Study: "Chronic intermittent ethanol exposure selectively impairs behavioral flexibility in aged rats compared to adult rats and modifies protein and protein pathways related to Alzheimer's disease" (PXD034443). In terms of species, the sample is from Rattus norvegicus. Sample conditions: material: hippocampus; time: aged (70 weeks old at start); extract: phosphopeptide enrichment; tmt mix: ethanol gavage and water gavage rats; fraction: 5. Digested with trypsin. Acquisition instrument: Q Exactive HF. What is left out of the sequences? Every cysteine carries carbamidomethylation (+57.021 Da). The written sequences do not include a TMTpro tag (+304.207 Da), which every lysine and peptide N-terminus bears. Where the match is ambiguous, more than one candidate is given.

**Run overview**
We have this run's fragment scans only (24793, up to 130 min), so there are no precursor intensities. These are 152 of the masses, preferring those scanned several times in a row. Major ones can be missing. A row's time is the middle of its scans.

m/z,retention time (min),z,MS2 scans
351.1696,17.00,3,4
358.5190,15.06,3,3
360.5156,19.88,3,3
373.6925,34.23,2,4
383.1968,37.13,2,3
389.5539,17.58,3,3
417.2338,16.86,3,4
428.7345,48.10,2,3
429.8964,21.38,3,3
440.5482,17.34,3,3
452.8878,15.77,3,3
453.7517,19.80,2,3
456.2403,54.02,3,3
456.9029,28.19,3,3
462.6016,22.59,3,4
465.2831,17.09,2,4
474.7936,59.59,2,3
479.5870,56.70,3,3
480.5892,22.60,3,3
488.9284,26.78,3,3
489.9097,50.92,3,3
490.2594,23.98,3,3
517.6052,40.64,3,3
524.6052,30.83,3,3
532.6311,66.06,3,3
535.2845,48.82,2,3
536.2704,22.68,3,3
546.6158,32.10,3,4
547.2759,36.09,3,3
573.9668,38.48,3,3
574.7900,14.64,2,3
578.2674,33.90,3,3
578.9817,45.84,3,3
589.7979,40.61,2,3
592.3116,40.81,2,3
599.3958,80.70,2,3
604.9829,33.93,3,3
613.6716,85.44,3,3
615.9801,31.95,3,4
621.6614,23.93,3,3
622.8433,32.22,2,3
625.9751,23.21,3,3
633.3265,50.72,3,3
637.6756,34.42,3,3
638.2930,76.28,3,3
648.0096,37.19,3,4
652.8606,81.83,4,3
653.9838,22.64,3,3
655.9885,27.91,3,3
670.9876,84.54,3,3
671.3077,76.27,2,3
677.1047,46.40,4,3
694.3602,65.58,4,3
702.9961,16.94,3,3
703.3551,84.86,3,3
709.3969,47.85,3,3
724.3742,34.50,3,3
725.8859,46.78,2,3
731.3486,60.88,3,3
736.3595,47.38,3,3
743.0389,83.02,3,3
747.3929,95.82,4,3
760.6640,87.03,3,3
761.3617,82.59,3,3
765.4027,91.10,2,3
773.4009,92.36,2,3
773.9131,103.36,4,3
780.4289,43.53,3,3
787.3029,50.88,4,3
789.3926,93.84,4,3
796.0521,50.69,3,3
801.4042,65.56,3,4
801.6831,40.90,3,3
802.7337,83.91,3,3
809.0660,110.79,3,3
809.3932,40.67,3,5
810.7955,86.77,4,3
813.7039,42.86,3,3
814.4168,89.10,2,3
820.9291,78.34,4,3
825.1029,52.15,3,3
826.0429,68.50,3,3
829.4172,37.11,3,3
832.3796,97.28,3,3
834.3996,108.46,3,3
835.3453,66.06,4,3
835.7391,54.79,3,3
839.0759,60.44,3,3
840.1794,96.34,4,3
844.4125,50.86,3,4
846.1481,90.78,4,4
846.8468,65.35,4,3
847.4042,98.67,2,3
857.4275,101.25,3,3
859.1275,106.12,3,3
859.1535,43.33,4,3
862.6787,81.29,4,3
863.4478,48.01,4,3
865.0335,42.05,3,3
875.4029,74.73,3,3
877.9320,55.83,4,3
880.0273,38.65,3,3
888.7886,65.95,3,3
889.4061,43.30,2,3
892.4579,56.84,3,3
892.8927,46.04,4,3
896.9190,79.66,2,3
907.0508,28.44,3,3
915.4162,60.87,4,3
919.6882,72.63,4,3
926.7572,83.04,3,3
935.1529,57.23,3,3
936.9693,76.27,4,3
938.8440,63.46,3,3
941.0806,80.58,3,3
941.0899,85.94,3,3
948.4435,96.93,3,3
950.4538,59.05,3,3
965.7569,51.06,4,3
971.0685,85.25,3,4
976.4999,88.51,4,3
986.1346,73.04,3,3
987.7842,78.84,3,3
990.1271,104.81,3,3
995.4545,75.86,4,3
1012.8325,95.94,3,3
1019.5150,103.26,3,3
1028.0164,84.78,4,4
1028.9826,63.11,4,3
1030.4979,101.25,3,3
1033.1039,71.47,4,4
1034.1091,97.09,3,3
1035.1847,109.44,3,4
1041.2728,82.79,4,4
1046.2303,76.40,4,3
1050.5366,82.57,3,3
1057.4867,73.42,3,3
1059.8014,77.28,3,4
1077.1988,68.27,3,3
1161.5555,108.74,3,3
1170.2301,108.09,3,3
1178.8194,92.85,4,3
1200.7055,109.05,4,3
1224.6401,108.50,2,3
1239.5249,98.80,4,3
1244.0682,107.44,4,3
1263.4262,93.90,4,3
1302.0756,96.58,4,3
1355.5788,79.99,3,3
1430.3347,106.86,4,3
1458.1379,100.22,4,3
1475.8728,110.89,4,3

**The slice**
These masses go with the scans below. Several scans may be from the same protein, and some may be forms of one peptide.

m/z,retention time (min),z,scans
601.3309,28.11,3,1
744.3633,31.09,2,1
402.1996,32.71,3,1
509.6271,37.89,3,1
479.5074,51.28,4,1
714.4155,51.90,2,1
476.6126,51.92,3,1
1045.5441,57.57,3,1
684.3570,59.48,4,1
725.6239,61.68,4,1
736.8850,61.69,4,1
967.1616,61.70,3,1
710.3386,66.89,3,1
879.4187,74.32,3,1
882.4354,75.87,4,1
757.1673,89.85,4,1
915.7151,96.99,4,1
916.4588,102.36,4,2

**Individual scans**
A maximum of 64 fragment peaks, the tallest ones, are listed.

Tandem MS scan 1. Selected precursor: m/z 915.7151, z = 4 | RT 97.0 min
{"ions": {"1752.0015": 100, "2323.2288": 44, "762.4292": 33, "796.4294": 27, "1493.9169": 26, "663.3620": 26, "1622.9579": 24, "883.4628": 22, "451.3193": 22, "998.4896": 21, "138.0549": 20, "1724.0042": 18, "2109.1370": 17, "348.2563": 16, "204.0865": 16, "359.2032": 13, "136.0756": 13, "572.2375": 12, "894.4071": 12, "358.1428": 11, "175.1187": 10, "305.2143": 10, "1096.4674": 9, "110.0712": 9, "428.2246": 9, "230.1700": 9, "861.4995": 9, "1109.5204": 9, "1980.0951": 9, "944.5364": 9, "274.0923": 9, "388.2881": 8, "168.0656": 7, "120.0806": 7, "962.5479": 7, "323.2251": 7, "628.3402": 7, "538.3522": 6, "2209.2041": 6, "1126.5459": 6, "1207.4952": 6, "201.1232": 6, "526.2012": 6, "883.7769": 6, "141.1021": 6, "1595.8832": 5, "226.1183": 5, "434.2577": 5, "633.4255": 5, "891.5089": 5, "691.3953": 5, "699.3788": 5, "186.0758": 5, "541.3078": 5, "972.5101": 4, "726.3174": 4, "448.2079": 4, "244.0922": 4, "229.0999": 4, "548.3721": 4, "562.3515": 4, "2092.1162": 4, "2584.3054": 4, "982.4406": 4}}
Peak annotations: 175.1187 is y1, 359.2032 is y3, 526.2012 is y4, 726.3174 is y6, 894.4071 is y8, 1096.4674 is y10, 434.2577 is b1, 663.3620 is b3, 762.4292 is b4, 861.4995 is b5, 962.5479 is b6, 1493.9169 is b8, 1622.9579 is b9, 1752.0015 is b10, 1980.0951 is b12, 2109.1370 is b13, 2323.2288 is b15, 428.2246 is y4-H3PO4, 541.3078 is y5-H3PO4, 628.3402 is y6-H3PO4, 699.3788 is y7-H3PO4, 796.4294 is y8-H3PO4, 883.4628 is y9-H3PO4, 998.4896 is y10-H3PO4, 1126.5459 is y11-H3PO4, 1207.4952 is y11-NH3, 944.5364 is b6-H2O, 2092.1162 is b13-NH3, 1724.0042 is a10, 201.1232 is internal VT, 229.0999 is internal PM, 244.0922 is internal QD, 358.1428 is internal EPM, 562.3515 is internal KE, 572.2375 is internal PMEVD, 633.4255 is internal TVK, 691.3953 is internal KEE, 305.2143 is cleaved tag
Peptide: ETQVVTVKEEPMEVDIQDSPASIS[Phospho]PSR (99%)
From: Zinc finger protein 827 (Zfp827, A0A8I6AI01)

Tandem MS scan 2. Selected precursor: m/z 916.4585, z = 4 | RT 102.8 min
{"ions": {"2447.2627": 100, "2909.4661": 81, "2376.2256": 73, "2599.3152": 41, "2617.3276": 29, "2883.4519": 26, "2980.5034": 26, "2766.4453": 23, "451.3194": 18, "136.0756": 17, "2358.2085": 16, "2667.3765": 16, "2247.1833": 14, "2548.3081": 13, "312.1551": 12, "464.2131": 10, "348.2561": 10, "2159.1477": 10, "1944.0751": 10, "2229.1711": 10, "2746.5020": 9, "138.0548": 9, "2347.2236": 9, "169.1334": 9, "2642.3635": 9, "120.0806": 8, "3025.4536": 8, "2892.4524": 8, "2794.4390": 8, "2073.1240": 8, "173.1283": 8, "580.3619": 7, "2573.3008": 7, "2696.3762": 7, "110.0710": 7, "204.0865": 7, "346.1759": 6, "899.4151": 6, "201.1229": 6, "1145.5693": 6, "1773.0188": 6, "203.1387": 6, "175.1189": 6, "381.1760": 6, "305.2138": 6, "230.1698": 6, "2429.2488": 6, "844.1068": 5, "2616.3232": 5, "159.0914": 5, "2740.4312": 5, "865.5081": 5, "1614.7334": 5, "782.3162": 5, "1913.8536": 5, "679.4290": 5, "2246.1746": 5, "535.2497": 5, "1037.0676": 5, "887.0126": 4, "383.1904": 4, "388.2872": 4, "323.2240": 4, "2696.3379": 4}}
Peak annotations: 203.1387 is y2, 1773.0188 is b7, 887.0126 is b7²⁺, 1944.0751 is b9, 2073.1240 is b10, 1037.0676 is b10²⁺, 2247.1833 is b12, 2376.2256 is b13, 2447.2627 is b14, 2548.3081 is b15, 2229.1711 is b12-H2O, 2358.2085 is b13-H2O, 2429.2488 is b14-H2O, 2617.3276 is b16-H3PO4, 312.1551 is internal PVN[Deamidated], 383.1904 is internal PVN[Deamidated]A, 136.0756 is Imm-Y, 305.2138 is cleaved tag
Peptide: KDKEETEGNESSEATS[Phospho]PVN[Deamidated]AIYSLA (65%); KDKEETEGNESSEATS[Phospho]PVNAIYSLA via the M+1 peak (15%); none of these (20%)
The 1 Da shift has two readings: isotope or deamidation.
From: Neurofascin (Nfasc, P97685), if the peptide is right

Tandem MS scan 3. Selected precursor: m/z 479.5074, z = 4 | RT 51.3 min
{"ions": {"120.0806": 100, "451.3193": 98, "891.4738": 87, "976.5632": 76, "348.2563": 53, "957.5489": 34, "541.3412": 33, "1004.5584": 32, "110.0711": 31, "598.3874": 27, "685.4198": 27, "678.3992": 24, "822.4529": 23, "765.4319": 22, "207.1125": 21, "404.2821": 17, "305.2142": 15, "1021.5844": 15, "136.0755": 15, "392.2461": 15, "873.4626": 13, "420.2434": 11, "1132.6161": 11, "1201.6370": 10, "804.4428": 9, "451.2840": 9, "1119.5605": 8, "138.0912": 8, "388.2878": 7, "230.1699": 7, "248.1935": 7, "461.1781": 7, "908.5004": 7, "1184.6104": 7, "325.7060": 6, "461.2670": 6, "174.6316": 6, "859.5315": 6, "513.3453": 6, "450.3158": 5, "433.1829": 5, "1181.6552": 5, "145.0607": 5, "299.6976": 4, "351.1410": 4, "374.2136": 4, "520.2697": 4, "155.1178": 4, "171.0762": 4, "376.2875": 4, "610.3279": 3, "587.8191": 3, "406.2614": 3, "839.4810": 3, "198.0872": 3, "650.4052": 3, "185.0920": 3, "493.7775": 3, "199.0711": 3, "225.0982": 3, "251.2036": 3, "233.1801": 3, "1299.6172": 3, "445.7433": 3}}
Peak annotations: 451.3193 is y1, 598.3874 is y2, 299.6976 is y2²⁺, 685.4198 is y3, 404.2821 is b1, 541.3412 is b2, 678.3992 is b3, 765.4319 is b4, 822.4529 is b5, 374.2136 is b4-H2O²⁺, 804.4428 is b5-H2O, 891.4738 is b6-H3PO4, 1004.5584 is b7-H3PO4, 1132.6161 is b8-H3PO4, 1299.6172 is b9-H2O, 610.3279 is b9-H3PO4²⁺, 376.2875 is a1, 513.3453 is a2, 650.4052 is a3, 145.0607 is internal SG, 225.0982 is internal HS, 110.0711 is Imm-H, 120.0806 is Imm-F, 305.2142 is cleaved tag
Peptide: VHHSGS[Phospho]IQSFK (90%); VHHS[Phospho]GSIQSFK (5%)
The doubt is over which residue is modified.
From: Anoctamin (Ano3, F1M0A0)

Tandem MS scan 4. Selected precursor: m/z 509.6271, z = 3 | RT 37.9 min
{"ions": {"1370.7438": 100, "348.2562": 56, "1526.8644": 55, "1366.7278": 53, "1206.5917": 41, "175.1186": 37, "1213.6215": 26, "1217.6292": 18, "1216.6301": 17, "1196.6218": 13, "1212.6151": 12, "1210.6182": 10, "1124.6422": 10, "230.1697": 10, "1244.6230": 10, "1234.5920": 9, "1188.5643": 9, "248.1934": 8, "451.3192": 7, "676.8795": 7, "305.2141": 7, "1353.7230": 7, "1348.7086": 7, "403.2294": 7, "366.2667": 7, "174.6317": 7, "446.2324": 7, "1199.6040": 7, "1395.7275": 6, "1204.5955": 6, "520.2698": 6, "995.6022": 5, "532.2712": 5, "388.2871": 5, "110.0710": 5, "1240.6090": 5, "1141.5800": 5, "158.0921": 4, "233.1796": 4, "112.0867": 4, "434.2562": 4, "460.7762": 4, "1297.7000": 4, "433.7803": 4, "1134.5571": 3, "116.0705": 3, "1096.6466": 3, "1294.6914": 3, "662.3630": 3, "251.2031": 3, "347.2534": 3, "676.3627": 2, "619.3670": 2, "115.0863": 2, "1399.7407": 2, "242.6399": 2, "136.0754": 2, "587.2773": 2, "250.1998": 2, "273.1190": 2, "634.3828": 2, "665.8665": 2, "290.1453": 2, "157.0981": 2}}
Peak annotations: 175.1186 is y1, 290.1453 is y2, 403.2294 is y3, 532.2712 is y4, 434.2562 is b1, 433.7803 is b2²⁺, 995.6022 is b3, 1124.6422 is b4, 619.3670 is b5²⁺, 676.8795 is b6²⁺, 158.0921 is y1-NH3, 273.1190 is y2-NH3, 1096.6466 is a4, 1526.8644 is precursor, 112.0867 is Imm-R-NH3, 305.2141 is cleaved tag
Peptide: EKEELDR (55%); EKEEIDR (35%)
I/L variants: identical fragment masses.
From: Hsp90 co-chaperone Cdc37 (Cdc37, Q63692) (or a close relative)

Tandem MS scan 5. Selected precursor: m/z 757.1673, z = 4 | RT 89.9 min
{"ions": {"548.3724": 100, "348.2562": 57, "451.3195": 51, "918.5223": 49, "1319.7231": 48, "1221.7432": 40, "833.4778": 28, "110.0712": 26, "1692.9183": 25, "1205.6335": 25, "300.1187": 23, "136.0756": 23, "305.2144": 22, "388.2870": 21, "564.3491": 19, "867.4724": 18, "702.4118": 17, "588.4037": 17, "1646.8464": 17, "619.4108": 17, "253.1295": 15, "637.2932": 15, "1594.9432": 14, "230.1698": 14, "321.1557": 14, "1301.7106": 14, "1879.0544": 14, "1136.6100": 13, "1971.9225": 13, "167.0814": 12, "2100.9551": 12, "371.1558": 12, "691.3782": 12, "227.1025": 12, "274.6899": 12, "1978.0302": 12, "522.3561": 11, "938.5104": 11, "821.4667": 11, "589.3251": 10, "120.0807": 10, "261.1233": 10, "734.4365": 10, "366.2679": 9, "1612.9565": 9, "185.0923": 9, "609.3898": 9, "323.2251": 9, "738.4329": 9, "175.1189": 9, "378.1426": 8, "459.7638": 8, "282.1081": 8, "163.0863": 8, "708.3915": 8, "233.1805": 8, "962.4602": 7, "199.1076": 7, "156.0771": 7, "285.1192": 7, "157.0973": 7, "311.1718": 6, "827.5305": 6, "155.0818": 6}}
Peak annotations: 451.3195 is y1, 548.3724 is y2, 274.6899 is y2²⁺, 619.4108 is y3, 734.4365 is y4, 821.4667 is y5, 918.5223 is y6, 459.7638 is y6²⁺, 1319.7231 is b6, 1692.9183 is b9, 589.3251 is b3-H3PO4, 702.4118 is b4-H3PO4, 1221.7432 is b6-H3PO4, 1301.7106 is b6-H2O, 1594.9432 is b9-H3PO4, 1978.0302 is b12-NH3, 157.0973 is internal PS-CO, 167.0814 is internal PS-H2O, 185.0923 is internal PS, 261.1233 is internal PY, 282.1081 is internal PSD-H2O, 300.1187 is internal PSD, 371.1558 is internal PSDA, 136.0756 is Imm-Y, 305.2144 is cleaved tag
Peptide: SNT[Phospho]ISKPYISNTLPSDAPK (50%); S[Phospho]NTISKPYISNTLPSDAPK (40%); SNTIS[Phospho]KPYISNTLPSDAPK (5%)
The doubt is over which residue is modified.
From: Cordon-bleu WH2 repeat protein-like 1 (Cobll1, A0A8I5ZL13)

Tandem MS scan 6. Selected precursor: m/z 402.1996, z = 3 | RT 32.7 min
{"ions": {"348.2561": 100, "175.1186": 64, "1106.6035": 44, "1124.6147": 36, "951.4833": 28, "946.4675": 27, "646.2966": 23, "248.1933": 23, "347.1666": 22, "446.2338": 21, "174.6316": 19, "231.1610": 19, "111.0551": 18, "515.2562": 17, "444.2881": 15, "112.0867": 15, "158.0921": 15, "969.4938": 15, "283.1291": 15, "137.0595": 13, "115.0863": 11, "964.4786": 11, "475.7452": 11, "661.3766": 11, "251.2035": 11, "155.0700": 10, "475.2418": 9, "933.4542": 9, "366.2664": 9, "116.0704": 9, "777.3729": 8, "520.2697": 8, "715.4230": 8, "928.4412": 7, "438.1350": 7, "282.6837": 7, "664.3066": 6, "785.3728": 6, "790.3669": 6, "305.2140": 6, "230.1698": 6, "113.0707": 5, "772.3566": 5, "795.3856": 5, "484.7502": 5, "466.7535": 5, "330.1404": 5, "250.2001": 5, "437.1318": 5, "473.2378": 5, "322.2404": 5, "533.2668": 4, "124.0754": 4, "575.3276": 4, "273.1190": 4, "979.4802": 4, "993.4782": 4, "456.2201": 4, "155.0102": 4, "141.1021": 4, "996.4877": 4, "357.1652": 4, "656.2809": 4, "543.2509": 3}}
Peak annotations: 175.1186 is y1, 347.1666 is y3, 446.2338 is y4, 231.1610 is b1²⁺, 158.0921 is y1-NH3, 273.1190 is y2-NH3, 330.1404 is y3-NH3, 515.2562 is y5-H3PO4, 646.2966 is y6-H3PO4, 575.3276 is b2-NH3, 661.3766 is b3-H3PO4, 466.7535 is b6-H3PO4²⁺, 112.0867 is Imm-R-NH3, 305.2140 is cleaved tag
Peptide: RMS[Phospho]VGDR (99%)
From: Tensin 1 (Tns1, A0A8I6A656)

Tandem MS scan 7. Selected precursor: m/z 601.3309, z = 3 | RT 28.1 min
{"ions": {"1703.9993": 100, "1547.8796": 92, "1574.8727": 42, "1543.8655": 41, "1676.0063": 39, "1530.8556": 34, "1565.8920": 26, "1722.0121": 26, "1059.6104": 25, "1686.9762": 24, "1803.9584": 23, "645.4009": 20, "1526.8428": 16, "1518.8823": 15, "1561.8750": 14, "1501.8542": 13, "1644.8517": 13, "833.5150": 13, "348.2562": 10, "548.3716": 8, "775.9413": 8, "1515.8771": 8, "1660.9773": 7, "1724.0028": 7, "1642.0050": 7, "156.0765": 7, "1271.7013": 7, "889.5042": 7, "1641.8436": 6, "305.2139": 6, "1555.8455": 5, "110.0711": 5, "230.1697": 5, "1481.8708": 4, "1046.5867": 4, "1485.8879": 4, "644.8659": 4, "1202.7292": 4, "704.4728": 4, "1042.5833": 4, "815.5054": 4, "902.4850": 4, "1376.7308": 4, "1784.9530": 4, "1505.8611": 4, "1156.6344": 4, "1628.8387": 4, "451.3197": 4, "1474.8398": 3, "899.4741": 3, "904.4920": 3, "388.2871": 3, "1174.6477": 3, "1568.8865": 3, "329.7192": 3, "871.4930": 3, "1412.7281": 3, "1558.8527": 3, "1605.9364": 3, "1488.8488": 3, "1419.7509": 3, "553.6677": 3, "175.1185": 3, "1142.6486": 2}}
Peak annotations: 451.3197 is y1, 548.3716 is y2, 704.4728 is y3, 833.5150 is y4, 1059.6104 is y6, 815.5054 is y4-H2O, 1042.5833 is y6-NH3, 1142.6486 is y7-H3PO4, 645.4009 is b3-H3PO4, 871.4930 is b5-H3PO4, 1156.6344 is b7-H3PO4, 305.2139 is cleaved tag
Peptide: TRT[Phospho]PEERPK (70%); T[Phospho]RTPEERPK (20%)
The doubt is over which residue is modified.
From: Amyloid-beta A4 precursor protein-binding family A member 2 (Apba2, O35431)

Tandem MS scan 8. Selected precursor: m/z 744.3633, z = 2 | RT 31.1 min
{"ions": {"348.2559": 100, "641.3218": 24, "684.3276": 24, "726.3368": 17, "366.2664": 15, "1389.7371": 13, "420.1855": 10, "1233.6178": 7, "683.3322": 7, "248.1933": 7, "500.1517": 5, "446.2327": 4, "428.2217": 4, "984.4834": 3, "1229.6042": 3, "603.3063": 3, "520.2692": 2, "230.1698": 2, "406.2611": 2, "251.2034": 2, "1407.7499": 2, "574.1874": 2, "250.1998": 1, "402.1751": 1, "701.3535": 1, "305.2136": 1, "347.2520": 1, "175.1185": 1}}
Peak annotations: 175.1185 is y1, 406.2611 is b1, 984.4834 is y11-H3PO4, 305.2136 is cleaved tag
Peptide: TPATQS[Phospho]AGSAGR (25%); TPATQSAGS[Phospho]AGR (20%); TPAT[Phospho]QSAGSAGR (15%); none of these (40%)
The doubt is over which residue is modified.
From: Cordon-bleu WH2 repeat protein-like 1 (Cobll1, A0A8I5ZL13), if the peptide is right

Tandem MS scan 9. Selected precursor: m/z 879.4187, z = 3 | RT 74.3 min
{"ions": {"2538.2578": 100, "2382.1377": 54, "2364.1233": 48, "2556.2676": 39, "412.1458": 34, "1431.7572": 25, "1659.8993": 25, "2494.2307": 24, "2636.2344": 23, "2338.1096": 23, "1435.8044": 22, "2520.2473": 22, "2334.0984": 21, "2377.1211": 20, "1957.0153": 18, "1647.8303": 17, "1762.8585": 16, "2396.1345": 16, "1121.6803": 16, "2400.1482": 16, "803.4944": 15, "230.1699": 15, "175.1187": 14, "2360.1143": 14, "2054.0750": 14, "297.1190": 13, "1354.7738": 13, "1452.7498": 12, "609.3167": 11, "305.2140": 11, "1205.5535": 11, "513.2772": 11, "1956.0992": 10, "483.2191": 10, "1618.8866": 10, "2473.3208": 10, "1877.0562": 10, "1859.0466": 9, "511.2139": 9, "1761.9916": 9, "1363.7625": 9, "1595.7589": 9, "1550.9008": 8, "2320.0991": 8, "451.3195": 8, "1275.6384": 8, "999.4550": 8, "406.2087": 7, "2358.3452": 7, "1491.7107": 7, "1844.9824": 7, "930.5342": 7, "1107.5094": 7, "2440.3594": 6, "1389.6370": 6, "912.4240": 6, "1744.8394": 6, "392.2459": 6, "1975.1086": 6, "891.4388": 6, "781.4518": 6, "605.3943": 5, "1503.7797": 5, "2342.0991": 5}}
Peak annotations: 175.1187 is y1, 609.3167 is y5, 912.4240 is y8, 999.4550 is y9, 1431.7572 is y10, 1647.8303 is y12, 1762.8585 is y13, 392.2459 is b1, 1744.8394 is y13-H2O, 891.4388 is b6-H3PO4, 1107.5094 is b8-H3PO4, 2636.2344 is precursor, 305.2140 is cleaved tag
Peptide: ST[Phospho]SVDDTDKSSSEGFMVR (45%); STS[Phospho]VDDTDKSSSEGFMVR (40%); none of these (15%)
The doubt is over which residue is modified.
From: Cordon-bleu WH2 repeat protein-like 1 (Cobll1, A0A8I5ZL13)

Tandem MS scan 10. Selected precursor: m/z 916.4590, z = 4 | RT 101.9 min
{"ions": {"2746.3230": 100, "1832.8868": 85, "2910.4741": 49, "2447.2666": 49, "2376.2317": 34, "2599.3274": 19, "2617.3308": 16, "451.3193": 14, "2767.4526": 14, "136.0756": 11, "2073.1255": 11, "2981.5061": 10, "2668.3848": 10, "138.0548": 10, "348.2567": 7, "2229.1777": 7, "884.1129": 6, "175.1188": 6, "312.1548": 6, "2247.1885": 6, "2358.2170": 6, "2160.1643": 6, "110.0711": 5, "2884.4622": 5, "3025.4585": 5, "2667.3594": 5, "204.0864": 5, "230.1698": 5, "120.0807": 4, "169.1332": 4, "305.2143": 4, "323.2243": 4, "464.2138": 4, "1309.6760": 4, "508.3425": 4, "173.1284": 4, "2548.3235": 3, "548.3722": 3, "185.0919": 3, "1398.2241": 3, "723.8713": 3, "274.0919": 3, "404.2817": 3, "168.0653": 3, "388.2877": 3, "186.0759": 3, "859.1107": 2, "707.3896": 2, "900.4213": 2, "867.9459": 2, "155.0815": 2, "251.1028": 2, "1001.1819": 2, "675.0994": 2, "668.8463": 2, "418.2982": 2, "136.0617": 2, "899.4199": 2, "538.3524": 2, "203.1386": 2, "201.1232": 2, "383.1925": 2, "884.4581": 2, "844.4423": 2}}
Peak annotations: 203.1386 is y2, 2073.1255 is b10, 2160.1643 is b11, 2247.1885 is b12, 2376.2317 is b13, 2447.2666 is b14, 2548.3235 is b15, 2229.1777 is b12-H2O, 2358.2170 is b13-H2O, 2617.3308 is b16-H3PO4, 312.1548 is internal PVN[Deamidated], 383.1925 is internal PVN[Deamidated]A, 136.0756 is Imm-Y, 305.2143 is cleaved tag
Peptide: KDKEETEGNESSEATS[Phospho]PVN[Deamidated]AIYSLA (55%); KDKEETEGNESSEATS[Phospho]PVNAIYSLA via the M+1 peak (20%); none of these (25%)
The 1 Da shift has two readings: isotope or deamidation.
From: Neurofascin (Nfasc, P97685), if the peptide is right

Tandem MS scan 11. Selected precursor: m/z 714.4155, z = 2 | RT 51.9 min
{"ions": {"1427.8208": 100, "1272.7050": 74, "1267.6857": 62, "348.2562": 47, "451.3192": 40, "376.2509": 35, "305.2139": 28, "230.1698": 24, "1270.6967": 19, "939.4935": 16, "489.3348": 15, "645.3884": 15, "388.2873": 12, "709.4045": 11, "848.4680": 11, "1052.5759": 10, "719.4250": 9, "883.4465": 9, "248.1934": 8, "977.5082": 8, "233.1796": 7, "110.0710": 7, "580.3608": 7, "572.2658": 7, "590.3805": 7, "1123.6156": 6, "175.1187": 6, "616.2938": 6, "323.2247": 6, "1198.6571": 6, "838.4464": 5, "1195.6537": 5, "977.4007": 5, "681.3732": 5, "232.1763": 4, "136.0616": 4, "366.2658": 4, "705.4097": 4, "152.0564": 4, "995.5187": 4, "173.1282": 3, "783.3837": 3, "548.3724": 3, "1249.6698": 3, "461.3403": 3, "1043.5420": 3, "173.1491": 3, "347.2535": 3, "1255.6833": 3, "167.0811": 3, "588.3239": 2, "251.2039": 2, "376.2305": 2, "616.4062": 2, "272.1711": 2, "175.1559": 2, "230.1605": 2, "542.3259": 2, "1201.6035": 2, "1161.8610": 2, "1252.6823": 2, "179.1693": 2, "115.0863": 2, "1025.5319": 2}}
Peak annotations: 451.3192 is y1, 580.3608 is y2, 709.4045 is y3, 838.4464 is y4, 939.4935 is y5, 1052.5759 is y6, 376.2509 is b1, 489.3348 is b2, 590.3805 is b3, 719.4250 is b4, 848.4680 is b5, 977.5082 is b6, 348.2562 is a1, 461.3403 is a2, 705.4097 is precursor-H2O²⁺, 1427.8208 is precursor, 305.2139 is cleaved tag
Peptide: AITEEEK (99%)
From: Large ribosomal subunit protein eL13 (Rpl13, P41123)

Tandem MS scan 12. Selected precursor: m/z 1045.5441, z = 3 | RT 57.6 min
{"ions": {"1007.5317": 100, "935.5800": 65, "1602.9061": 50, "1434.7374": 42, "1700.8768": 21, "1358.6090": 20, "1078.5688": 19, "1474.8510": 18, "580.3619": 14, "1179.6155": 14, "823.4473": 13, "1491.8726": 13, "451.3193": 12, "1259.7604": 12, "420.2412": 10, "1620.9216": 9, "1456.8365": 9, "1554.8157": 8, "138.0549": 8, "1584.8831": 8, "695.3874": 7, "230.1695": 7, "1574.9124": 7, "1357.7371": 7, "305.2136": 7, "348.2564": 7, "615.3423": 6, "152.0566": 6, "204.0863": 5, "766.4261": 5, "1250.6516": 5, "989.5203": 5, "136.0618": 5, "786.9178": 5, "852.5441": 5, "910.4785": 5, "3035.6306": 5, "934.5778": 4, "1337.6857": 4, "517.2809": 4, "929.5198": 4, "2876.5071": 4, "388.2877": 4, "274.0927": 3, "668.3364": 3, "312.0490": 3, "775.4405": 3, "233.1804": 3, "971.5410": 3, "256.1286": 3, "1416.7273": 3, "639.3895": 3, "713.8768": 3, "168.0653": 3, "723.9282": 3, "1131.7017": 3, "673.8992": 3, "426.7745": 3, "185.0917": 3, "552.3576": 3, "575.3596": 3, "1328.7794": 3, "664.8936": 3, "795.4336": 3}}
Peak annotations: 451.3193 is y1, 580.3619 is y2, 695.3874 is y3, 766.4261 is y4, 823.4473 is y5, 910.4785 is y6, 1007.5317 is y7, 1078.5688 is y8, 1179.6155 is y9, 1250.6516 is y10, 1337.6857 is y11, 1434.7374 is y12, 420.2412 is b1, 852.5441 is b2, 426.7745 is b2²⁺, 517.2809 is b3²⁺, 615.3423 is b5²⁺, 1357.7371 is b6, 786.9178 is b8²⁺, 1700.8768 is b9, 989.5203 is y7-H2O, 1416.7273 is y12-H2O, 935.5800 is b3-H3PO4, 1131.7017 is b5-H3PO4, 1259.7604 is b6-H3PO4, 673.8992 is b7-H3PO4²⁺, 713.8768 is b7-H2O²⁺, 1474.8510 is b8-H3PO4, 1554.8157 is b8-H2O, 1602.9061 is b9-H3PO4, 929.5198 is b12-H3PO4²⁺, 185.0917 is internal PS, 256.1286 is internal PSA, 668.3364 is internal PVQSQQ, 305.2136 is cleaved tag
Peptide: DKT[Phospho]PVQSQQPSATAPSGADEK (99%)
From: 26S proteasome non-ATPase regulatory subunit 2 (Psmd2, Q4FZT9)

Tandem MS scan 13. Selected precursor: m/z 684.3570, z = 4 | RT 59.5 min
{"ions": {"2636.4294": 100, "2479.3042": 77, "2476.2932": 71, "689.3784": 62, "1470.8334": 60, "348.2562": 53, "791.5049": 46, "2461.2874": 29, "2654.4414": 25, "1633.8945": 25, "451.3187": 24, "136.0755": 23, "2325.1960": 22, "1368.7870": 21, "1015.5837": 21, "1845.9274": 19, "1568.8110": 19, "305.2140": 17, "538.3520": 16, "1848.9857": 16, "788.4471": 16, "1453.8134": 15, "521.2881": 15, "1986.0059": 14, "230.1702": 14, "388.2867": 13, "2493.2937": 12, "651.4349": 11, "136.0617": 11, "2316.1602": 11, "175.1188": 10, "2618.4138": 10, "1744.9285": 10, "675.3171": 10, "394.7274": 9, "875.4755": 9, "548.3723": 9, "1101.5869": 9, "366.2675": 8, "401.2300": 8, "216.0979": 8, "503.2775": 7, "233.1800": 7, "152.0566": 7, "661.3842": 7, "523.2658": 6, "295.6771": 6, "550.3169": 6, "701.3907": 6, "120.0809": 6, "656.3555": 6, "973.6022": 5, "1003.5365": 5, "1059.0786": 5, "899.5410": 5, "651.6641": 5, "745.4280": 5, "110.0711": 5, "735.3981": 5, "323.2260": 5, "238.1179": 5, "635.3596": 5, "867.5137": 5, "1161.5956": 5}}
Peak annotations: 175.1188 is y1, 791.5049 is y4, 1568.8110 is y10, 521.2881 is b2, 689.3784 is b4, 788.4471 is b5, 875.4755 is b6, 1003.5365 is b7, 973.6022 is y6-H3PO4, 1470.8334 is y10-H3PO4, 1633.8945 is y11-H3PO4, 1848.9857 is y13-H3PO4, 503.2775 is b2-H2O, 1845.9274 is b14-H3PO4, 661.3842 is a4, 136.0755 is Imm-Y, 305.2140 is cleaved tag
Peptide: ESPAVSQYPEDRLS[Phospho]PSKR (99%)
From: Bromodomain adjacent to zinc finger domain, 2A (Baz2a, A0ABK0LBX1)

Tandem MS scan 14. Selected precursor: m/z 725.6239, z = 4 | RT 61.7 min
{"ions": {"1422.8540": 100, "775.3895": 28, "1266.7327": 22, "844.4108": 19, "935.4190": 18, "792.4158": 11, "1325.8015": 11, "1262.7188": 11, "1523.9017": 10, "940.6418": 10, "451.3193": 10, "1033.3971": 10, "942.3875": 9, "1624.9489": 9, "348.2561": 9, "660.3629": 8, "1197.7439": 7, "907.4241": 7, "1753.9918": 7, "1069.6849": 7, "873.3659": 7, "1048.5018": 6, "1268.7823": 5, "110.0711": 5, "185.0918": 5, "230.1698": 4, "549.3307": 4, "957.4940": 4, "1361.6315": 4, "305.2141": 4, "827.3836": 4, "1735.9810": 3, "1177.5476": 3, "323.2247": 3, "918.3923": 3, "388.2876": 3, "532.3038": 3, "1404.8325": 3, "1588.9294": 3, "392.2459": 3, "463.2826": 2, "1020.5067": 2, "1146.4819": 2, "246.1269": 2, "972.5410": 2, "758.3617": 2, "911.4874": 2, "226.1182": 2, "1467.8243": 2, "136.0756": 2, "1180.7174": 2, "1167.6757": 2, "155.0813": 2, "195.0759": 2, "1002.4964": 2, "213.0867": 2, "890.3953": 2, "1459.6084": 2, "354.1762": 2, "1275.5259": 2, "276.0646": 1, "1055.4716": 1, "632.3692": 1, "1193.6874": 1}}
Peak annotations: 451.3193 is y1, 940.6418 is y3, 1069.6849 is y4, 1197.7439 is y5, 1268.7823 is y6, 1325.8015 is y7, 1422.8540 is y8, 1523.9017 is y9, 1624.9489 is y10, 1753.9918 is y11, 392.2459 is b1, 463.2826 is b2, 873.3659 is b5, 1033.3971 is b6, 1146.4819 is b7, 1275.5259 is b8, 1180.7174 is y5-NH3, 1404.8325 is y8-H2O, 1735.9810 is y11-H2O, 532.3038 is b3-H3PO4, 660.3629 is b4-H3PO4, 775.3895 is b5-H3PO4, 935.4190 is b6-H3PO4, 1048.5018 is b7-H3PO4, 1177.5476 is b8-H3PO4, 1459.6084 is b10-H2O, 155.0813 is internal PG, 226.1182 is internal PGA, 276.0646 is internal DC, 354.1762 is internal PGAQ, 305.2141 is cleaved tag
Peptide: SAS[Phospho]QDCIETTPGAQEGKK (99%)
From: Amyloid-beta A4 precursor protein-binding family A member 2 (Apba2, O35431)

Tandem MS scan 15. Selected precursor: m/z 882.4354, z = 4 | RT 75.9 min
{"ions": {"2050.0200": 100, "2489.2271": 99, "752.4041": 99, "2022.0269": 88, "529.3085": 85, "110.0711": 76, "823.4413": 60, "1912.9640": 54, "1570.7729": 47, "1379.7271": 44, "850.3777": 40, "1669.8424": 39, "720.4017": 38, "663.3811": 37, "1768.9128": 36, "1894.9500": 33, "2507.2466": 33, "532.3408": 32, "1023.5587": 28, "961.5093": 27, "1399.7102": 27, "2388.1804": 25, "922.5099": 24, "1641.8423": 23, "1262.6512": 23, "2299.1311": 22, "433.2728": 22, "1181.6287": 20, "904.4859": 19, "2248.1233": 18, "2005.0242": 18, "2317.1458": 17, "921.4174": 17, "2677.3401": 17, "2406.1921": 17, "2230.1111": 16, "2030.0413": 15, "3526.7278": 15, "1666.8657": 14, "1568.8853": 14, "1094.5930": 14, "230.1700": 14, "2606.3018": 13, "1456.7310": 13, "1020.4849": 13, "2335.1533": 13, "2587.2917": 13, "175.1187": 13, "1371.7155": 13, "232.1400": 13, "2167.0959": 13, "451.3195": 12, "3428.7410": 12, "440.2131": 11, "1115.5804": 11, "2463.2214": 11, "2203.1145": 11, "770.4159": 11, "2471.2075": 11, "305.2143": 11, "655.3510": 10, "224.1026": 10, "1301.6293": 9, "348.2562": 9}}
Peak annotations: 175.1187 is y1, 232.1400 is y2, 529.3085 is y5, 850.3777 is y8, 921.4174 is y9, 1020.4849 is y10, 433.2728 is b1, 532.3408 is b2, 663.3811 is b3, 720.4017 is b4, 904.4859 is b6, 961.5093 is b7, 1115.5804 is b9, 1262.6512 is b10, 1399.7102 is b11, 1456.7310 is b12, 1570.7729 is b13, 1669.8424 is b14, 1768.9128 is b15, 1912.9640 is b17, 2050.0200 is b18, 2248.1233 is b20, 2335.1533 is b21, 2406.1921 is b22, 2507.2466 is b23, 2606.3018 is b24, 2677.3401 is b25, 655.3510 is y7-H3PO4, 752.4041 is y8-H3PO4, 823.4413 is y9-H3PO4, 922.5099 is y10-H3PO4, 1023.5587 is y11-H3PO4, 1094.5930 is y12-H3PO4, 1181.6287 is y13-H3PO4, 1379.7271 is y15-H3PO4, 2030.0413 is y22-H3PO4, 2167.0959 is y23-H3PO4, 1894.9500 is b17-H2O, 2230.1111 is b20-H2O, 2317.1458 is b21-H2O, 2388.1804 is b22-H2O, 2489.2271 is b23-H2O, 1371.7155 is a11, 1641.8423 is a14, 2022.0269 is a18, 3526.7278 is precursor, 110.0711 is Imm-H, 305.2143 is cleaved tag
Peptide: QVMGPSGPGFHGNVVSGHPTSATVAPGS[Phospho]PSLGR (99%)
From: Tensin 1 (Tns1, A0A8I6A656)

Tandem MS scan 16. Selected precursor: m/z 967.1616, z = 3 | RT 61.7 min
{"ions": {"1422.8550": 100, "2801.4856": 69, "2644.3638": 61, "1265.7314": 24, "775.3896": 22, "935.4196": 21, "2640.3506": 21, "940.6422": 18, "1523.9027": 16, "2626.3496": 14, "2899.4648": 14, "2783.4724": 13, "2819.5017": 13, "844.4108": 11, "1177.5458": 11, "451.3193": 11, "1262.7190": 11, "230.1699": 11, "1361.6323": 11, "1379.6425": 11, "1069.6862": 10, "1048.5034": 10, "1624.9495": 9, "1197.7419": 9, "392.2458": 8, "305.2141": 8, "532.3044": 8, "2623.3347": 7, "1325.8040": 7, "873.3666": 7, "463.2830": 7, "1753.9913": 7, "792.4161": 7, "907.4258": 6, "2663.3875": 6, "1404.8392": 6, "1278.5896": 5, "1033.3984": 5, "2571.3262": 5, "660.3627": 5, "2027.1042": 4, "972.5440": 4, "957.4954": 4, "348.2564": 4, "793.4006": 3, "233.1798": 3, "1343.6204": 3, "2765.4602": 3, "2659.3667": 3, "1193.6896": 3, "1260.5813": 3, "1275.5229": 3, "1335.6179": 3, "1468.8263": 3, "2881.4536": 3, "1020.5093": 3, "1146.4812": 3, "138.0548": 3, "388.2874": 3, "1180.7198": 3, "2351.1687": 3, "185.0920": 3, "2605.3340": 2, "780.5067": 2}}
Same neutral mass as scan 14, at another charge and at about the same time. The peaks in common include that scan's y3, y4, y5, y7, y8, y9, y10 and y11.
Peak annotations: 451.3193 is y1, 940.6422 is y3, 1069.6862 is y4, 1197.7419 is y5, 1325.8040 is y7, 1422.8550 is y8, 1523.9027 is y9, 1624.9495 is y10, 1753.9913 is y11, 2027.1042 is y13, 392.2458 is b1, 463.2830 is b2, 873.3666 is b5, 1033.3984 is b6, 1146.4812 is b7, 1275.5229 is b8, 1180.7198 is y5-NH3, 1404.8392 is y8-H2O, 532.3044 is b3-H3PO4, 660.3627 is b4-H3PO4, 775.3896 is b5-H3PO4, 935.4196 is b6-H3PO4, 1048.5034 is b7-H3PO4, 1177.5458 is b8-H3PO4, 1278.5896 is b9-H3PO4, 1379.6425 is b10-H3PO4, 2351.1687 is b17-H3PO4, 2899.4648 is precursor, 305.2141 is cleaved tag
Peptide: SAS[Phospho]QDCIETTPGAQEGKK (99%)
From: Amyloid-beta A4 precursor protein-binding family A member 2 (Apba2, O35431)

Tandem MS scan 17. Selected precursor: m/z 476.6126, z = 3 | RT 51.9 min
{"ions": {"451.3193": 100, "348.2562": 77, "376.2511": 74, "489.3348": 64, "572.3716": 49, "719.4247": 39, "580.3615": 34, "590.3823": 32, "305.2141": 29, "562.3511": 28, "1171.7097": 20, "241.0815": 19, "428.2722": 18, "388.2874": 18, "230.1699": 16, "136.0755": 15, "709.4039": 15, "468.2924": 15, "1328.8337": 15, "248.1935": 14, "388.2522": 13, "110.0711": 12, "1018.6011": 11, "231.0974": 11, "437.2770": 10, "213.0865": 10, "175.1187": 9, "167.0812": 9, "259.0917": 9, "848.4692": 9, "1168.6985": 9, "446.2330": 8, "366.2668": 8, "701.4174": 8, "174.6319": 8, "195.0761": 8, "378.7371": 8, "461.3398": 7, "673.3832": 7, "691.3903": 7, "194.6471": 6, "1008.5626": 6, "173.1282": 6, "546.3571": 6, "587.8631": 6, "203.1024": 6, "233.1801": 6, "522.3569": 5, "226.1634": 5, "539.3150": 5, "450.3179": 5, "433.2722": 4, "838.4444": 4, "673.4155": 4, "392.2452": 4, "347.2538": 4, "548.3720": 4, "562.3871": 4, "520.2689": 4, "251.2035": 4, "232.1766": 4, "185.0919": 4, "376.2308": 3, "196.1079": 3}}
Same neutral mass as scan 11, in a different charge state and at about the same time. The peaks in common include scan 11's b2, b3, b4, b5, y1, y2, y3 and y4.
Peak annotations: 451.3193 is y1, 226.1634 is y1²⁺, 580.3615 is y2, 709.4039 is y3, 838.4444 is y4, 376.2511 is b1, 489.3348 is b2, 590.3823 is b3, 719.4247 is b4, 848.4692 is b5, 562.3511 is y2-H2O, 691.3903 is y3-H2O, 572.3716 is b3-H2O, 701.4174 is b4-H2O, 348.2562 is a1, 461.3398 is a2, 562.3871 is a3, 203.1024 is internal TE-CO, 213.0865 is internal TE-H2O, 231.0974 is internal TE, 241.0815 is internal EE-H2O, 259.0917 is internal EE, 305.2141 is cleaved tag
Peptide: AITEEEK (99%)
From: Large ribosomal subunit protein eL13 (Rpl13, P41123)

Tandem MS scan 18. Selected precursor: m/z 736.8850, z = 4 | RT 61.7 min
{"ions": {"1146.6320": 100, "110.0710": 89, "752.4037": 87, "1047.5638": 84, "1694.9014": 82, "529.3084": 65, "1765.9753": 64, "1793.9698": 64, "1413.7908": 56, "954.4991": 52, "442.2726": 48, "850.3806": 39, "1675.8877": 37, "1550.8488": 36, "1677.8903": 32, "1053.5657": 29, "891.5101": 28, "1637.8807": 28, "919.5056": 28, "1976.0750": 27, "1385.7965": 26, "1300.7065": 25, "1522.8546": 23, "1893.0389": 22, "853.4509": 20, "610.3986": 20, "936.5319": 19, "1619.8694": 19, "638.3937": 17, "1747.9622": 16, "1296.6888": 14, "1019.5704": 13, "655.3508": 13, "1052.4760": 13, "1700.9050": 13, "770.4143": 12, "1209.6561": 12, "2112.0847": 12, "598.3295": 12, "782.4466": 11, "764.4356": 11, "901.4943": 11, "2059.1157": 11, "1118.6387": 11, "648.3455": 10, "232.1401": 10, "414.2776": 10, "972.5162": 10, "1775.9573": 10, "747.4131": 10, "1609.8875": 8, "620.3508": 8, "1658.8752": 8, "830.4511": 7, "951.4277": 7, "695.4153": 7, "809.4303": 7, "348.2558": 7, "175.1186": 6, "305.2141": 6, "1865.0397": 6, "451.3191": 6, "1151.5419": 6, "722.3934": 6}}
Peak annotations: 175.1186 is y1, 232.1401 is y2, 529.3084 is y5, 850.3806 is y8, 951.4277 is y9, 1052.4760 is y10, 1151.5419 is y11, 442.2726 is b1, 638.3937 is b3, 695.4153 is b4, 782.4466 is b5, 919.5056 is b6, 1047.5638 is b7, 1146.6320 is b8, 1300.7065 is b10, 1413.7908 is b11, 1550.8488 is b12, 1637.8807 is b13, 1694.9014 is b14, 1793.9698 is b15, 1893.0389 is b16, 598.3295 is y6-H3PO4, 655.3508 is y7-H3PO4, 752.4037 is y8-H3PO4, 853.4509 is y9-H3PO4, 954.4991 is y10-H3PO4, 1053.5657 is y11-H3PO4, 1209.6561 is y13-H3PO4, 1296.6888 is y14-H3PO4, 1700.9050 is y18-H3PO4, 764.4356 is b5-H2O, 901.4943 is b6-H2O, 1619.8694 is b13-H2O, 1677.8903 is b14-NH3, 1775.9573 is b15-H2O, 1976.0750 is b17-H2O, 414.2776 is a1, 610.3986 is a3, 891.5101 is a6, 1019.5704 is a7, 1118.6387 is a8, 1385.7965 is a11, 1522.8546 is a12, 1609.8875 is a13, 1765.9753 is a15, 1865.0397 is a16, 110.0710 is Imm-H, 305.2141 is cleaved tag
Peptide: HPVGSHQVPGLHSGVVTTPGS[Phospho]PSLGR (99%)
From: Tensin 1 (Tns1, A0A8I6A656)

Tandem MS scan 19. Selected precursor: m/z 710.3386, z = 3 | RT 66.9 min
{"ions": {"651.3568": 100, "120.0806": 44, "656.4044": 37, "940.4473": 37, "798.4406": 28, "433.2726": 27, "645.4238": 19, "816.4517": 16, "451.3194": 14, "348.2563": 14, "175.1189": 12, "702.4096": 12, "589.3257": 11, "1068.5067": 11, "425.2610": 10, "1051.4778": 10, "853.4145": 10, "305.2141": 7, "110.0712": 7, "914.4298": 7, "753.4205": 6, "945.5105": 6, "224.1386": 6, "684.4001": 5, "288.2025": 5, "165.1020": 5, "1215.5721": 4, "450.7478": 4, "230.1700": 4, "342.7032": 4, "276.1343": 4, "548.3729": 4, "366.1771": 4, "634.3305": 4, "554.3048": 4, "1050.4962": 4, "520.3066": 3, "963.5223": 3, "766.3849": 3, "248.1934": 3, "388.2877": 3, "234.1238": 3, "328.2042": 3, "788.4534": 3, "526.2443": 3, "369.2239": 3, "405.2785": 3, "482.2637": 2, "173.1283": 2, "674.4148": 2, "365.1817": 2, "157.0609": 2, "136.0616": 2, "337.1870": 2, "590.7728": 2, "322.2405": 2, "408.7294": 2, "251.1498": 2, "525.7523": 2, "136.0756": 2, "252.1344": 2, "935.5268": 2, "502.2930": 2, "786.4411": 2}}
Peak annotations: 175.1189 is y1, 288.2025 is y2, 425.2610 is y3, 554.3048 is y4, 651.3568 is y5, 766.3849 is y6, 853.4145 is y7, 940.4473 is y8, 1068.5067 is y9, 1215.5721 is y10, 433.2726 is b1, 520.3066 is b2, 914.4298 is b5, 634.3305 is y5-NH3, 1050.4962 is y9-H2O, 1051.4778 is y9-NH3, 525.7523 is y9-H2O²⁺, 526.2443 is y9-NH3²⁺, 502.2930 is b2-H2O, 589.3257 is b3-H3PO4, 702.4096 is b4-H3PO4, 816.4517 is b5-H3PO4, 963.5223 is b6-H3PO4, 405.2785 is a1, 251.1498 is internal HI, 276.1343 is internal FQ, 110.0712 is Imm-H, 120.0806 is Imm-F, 305.2141 is cleaved tag
Peptide: QSS[Phospho]LNFQSSDPEHIR (95%); QS[Phospho]SLNFQSSDPEHIR (5%)
The doubt is over which residue is modified.
From: Cordon-bleu WH2 repeat protein-like 1 (Cobll1, A0A8I5ZL13)

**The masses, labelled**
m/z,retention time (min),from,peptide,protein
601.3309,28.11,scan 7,TRT[Phospho]PEERPK (site uncertain),Apba2
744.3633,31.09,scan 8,TPATQS[Phospho]AGSAGR (only a guess),"Cobll1, if the peptide is right"
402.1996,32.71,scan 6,RMS[Phospho]VGDR,Tns1
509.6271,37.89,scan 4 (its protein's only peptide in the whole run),EKEELDR (I or L uncertain),Cdc37 (or a close relative) (rests on one peptide)
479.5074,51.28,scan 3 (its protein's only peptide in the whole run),VHHSGS[Phospho]IQSFK (site uncertain),Ano3 (rests on one peptide)
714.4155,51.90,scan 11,AITEEEK,Rpl13
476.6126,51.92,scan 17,AITEEEK,Rpl13
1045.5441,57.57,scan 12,DKT[Phospho]PVQSQQPSATAPSGADEK,Psmd2
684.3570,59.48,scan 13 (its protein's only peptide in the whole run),ESPAVSQYPEDRLS[Phospho]PSKR,Baz2a (rests on one peptide)
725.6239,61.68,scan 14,SAS[Phospho]QDCIETTPGAQEGKK,Apba2
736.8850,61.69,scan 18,HPVGSHQVPGLHSGVVTTPGS[Phospho]PSLGR,Tns1
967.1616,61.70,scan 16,SAS[Phospho]QDCIETTPGAQEGKK,Apba2
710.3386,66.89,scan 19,QSS[Phospho]LNFQSSDPEHIR (site uncertain),Cobll1
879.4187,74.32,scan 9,ST[Phospho]SVDDTDKSSSEGFMVR (site uncertain),Cobll1
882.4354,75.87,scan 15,QVMGPSGPGFHGNVVSGHPTSATVAPGS[Phospho]PSLGR,Tns1
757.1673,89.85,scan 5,SNT[Phospho]ISKPYISNTLPSDAPK (site uncertain),Cobll1
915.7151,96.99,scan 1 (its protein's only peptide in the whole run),ETQVVTVKEEPMEVDIQDSPASIS[Phospho]PSR,Zfp827 (rests on one peptide)
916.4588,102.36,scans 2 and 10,KDKEETEGNESSEATS[Phospho]PVN[Deamidated]AIYSLA (uncertain),"Nfasc, if the peptide is right"

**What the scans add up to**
- Scans 5, 9 and 19: 3 peptides of Cordon-bleu WH2 repeat protein-like 1 (Cobll1, A0A8I5ZL13). These scans cover residues 298-316, 345-362 and 1237-1251 of its 1297 residues. Scan 8 may belong here too.
- Scans 6, 15 and 18: 3 peptides of Tensin 1 (Tns1, A0A8I6A656). These scans cover residues 1396-1454 and 1571-1577 of its 1916 residues.
- Scans 7, 14 and 16: 2 peptides of Amyloid-beta A4 precursor protein-binding family A member 2 (Apba2, O35431). These scans cover residues 305-313 and 479-496 of its 750 residues.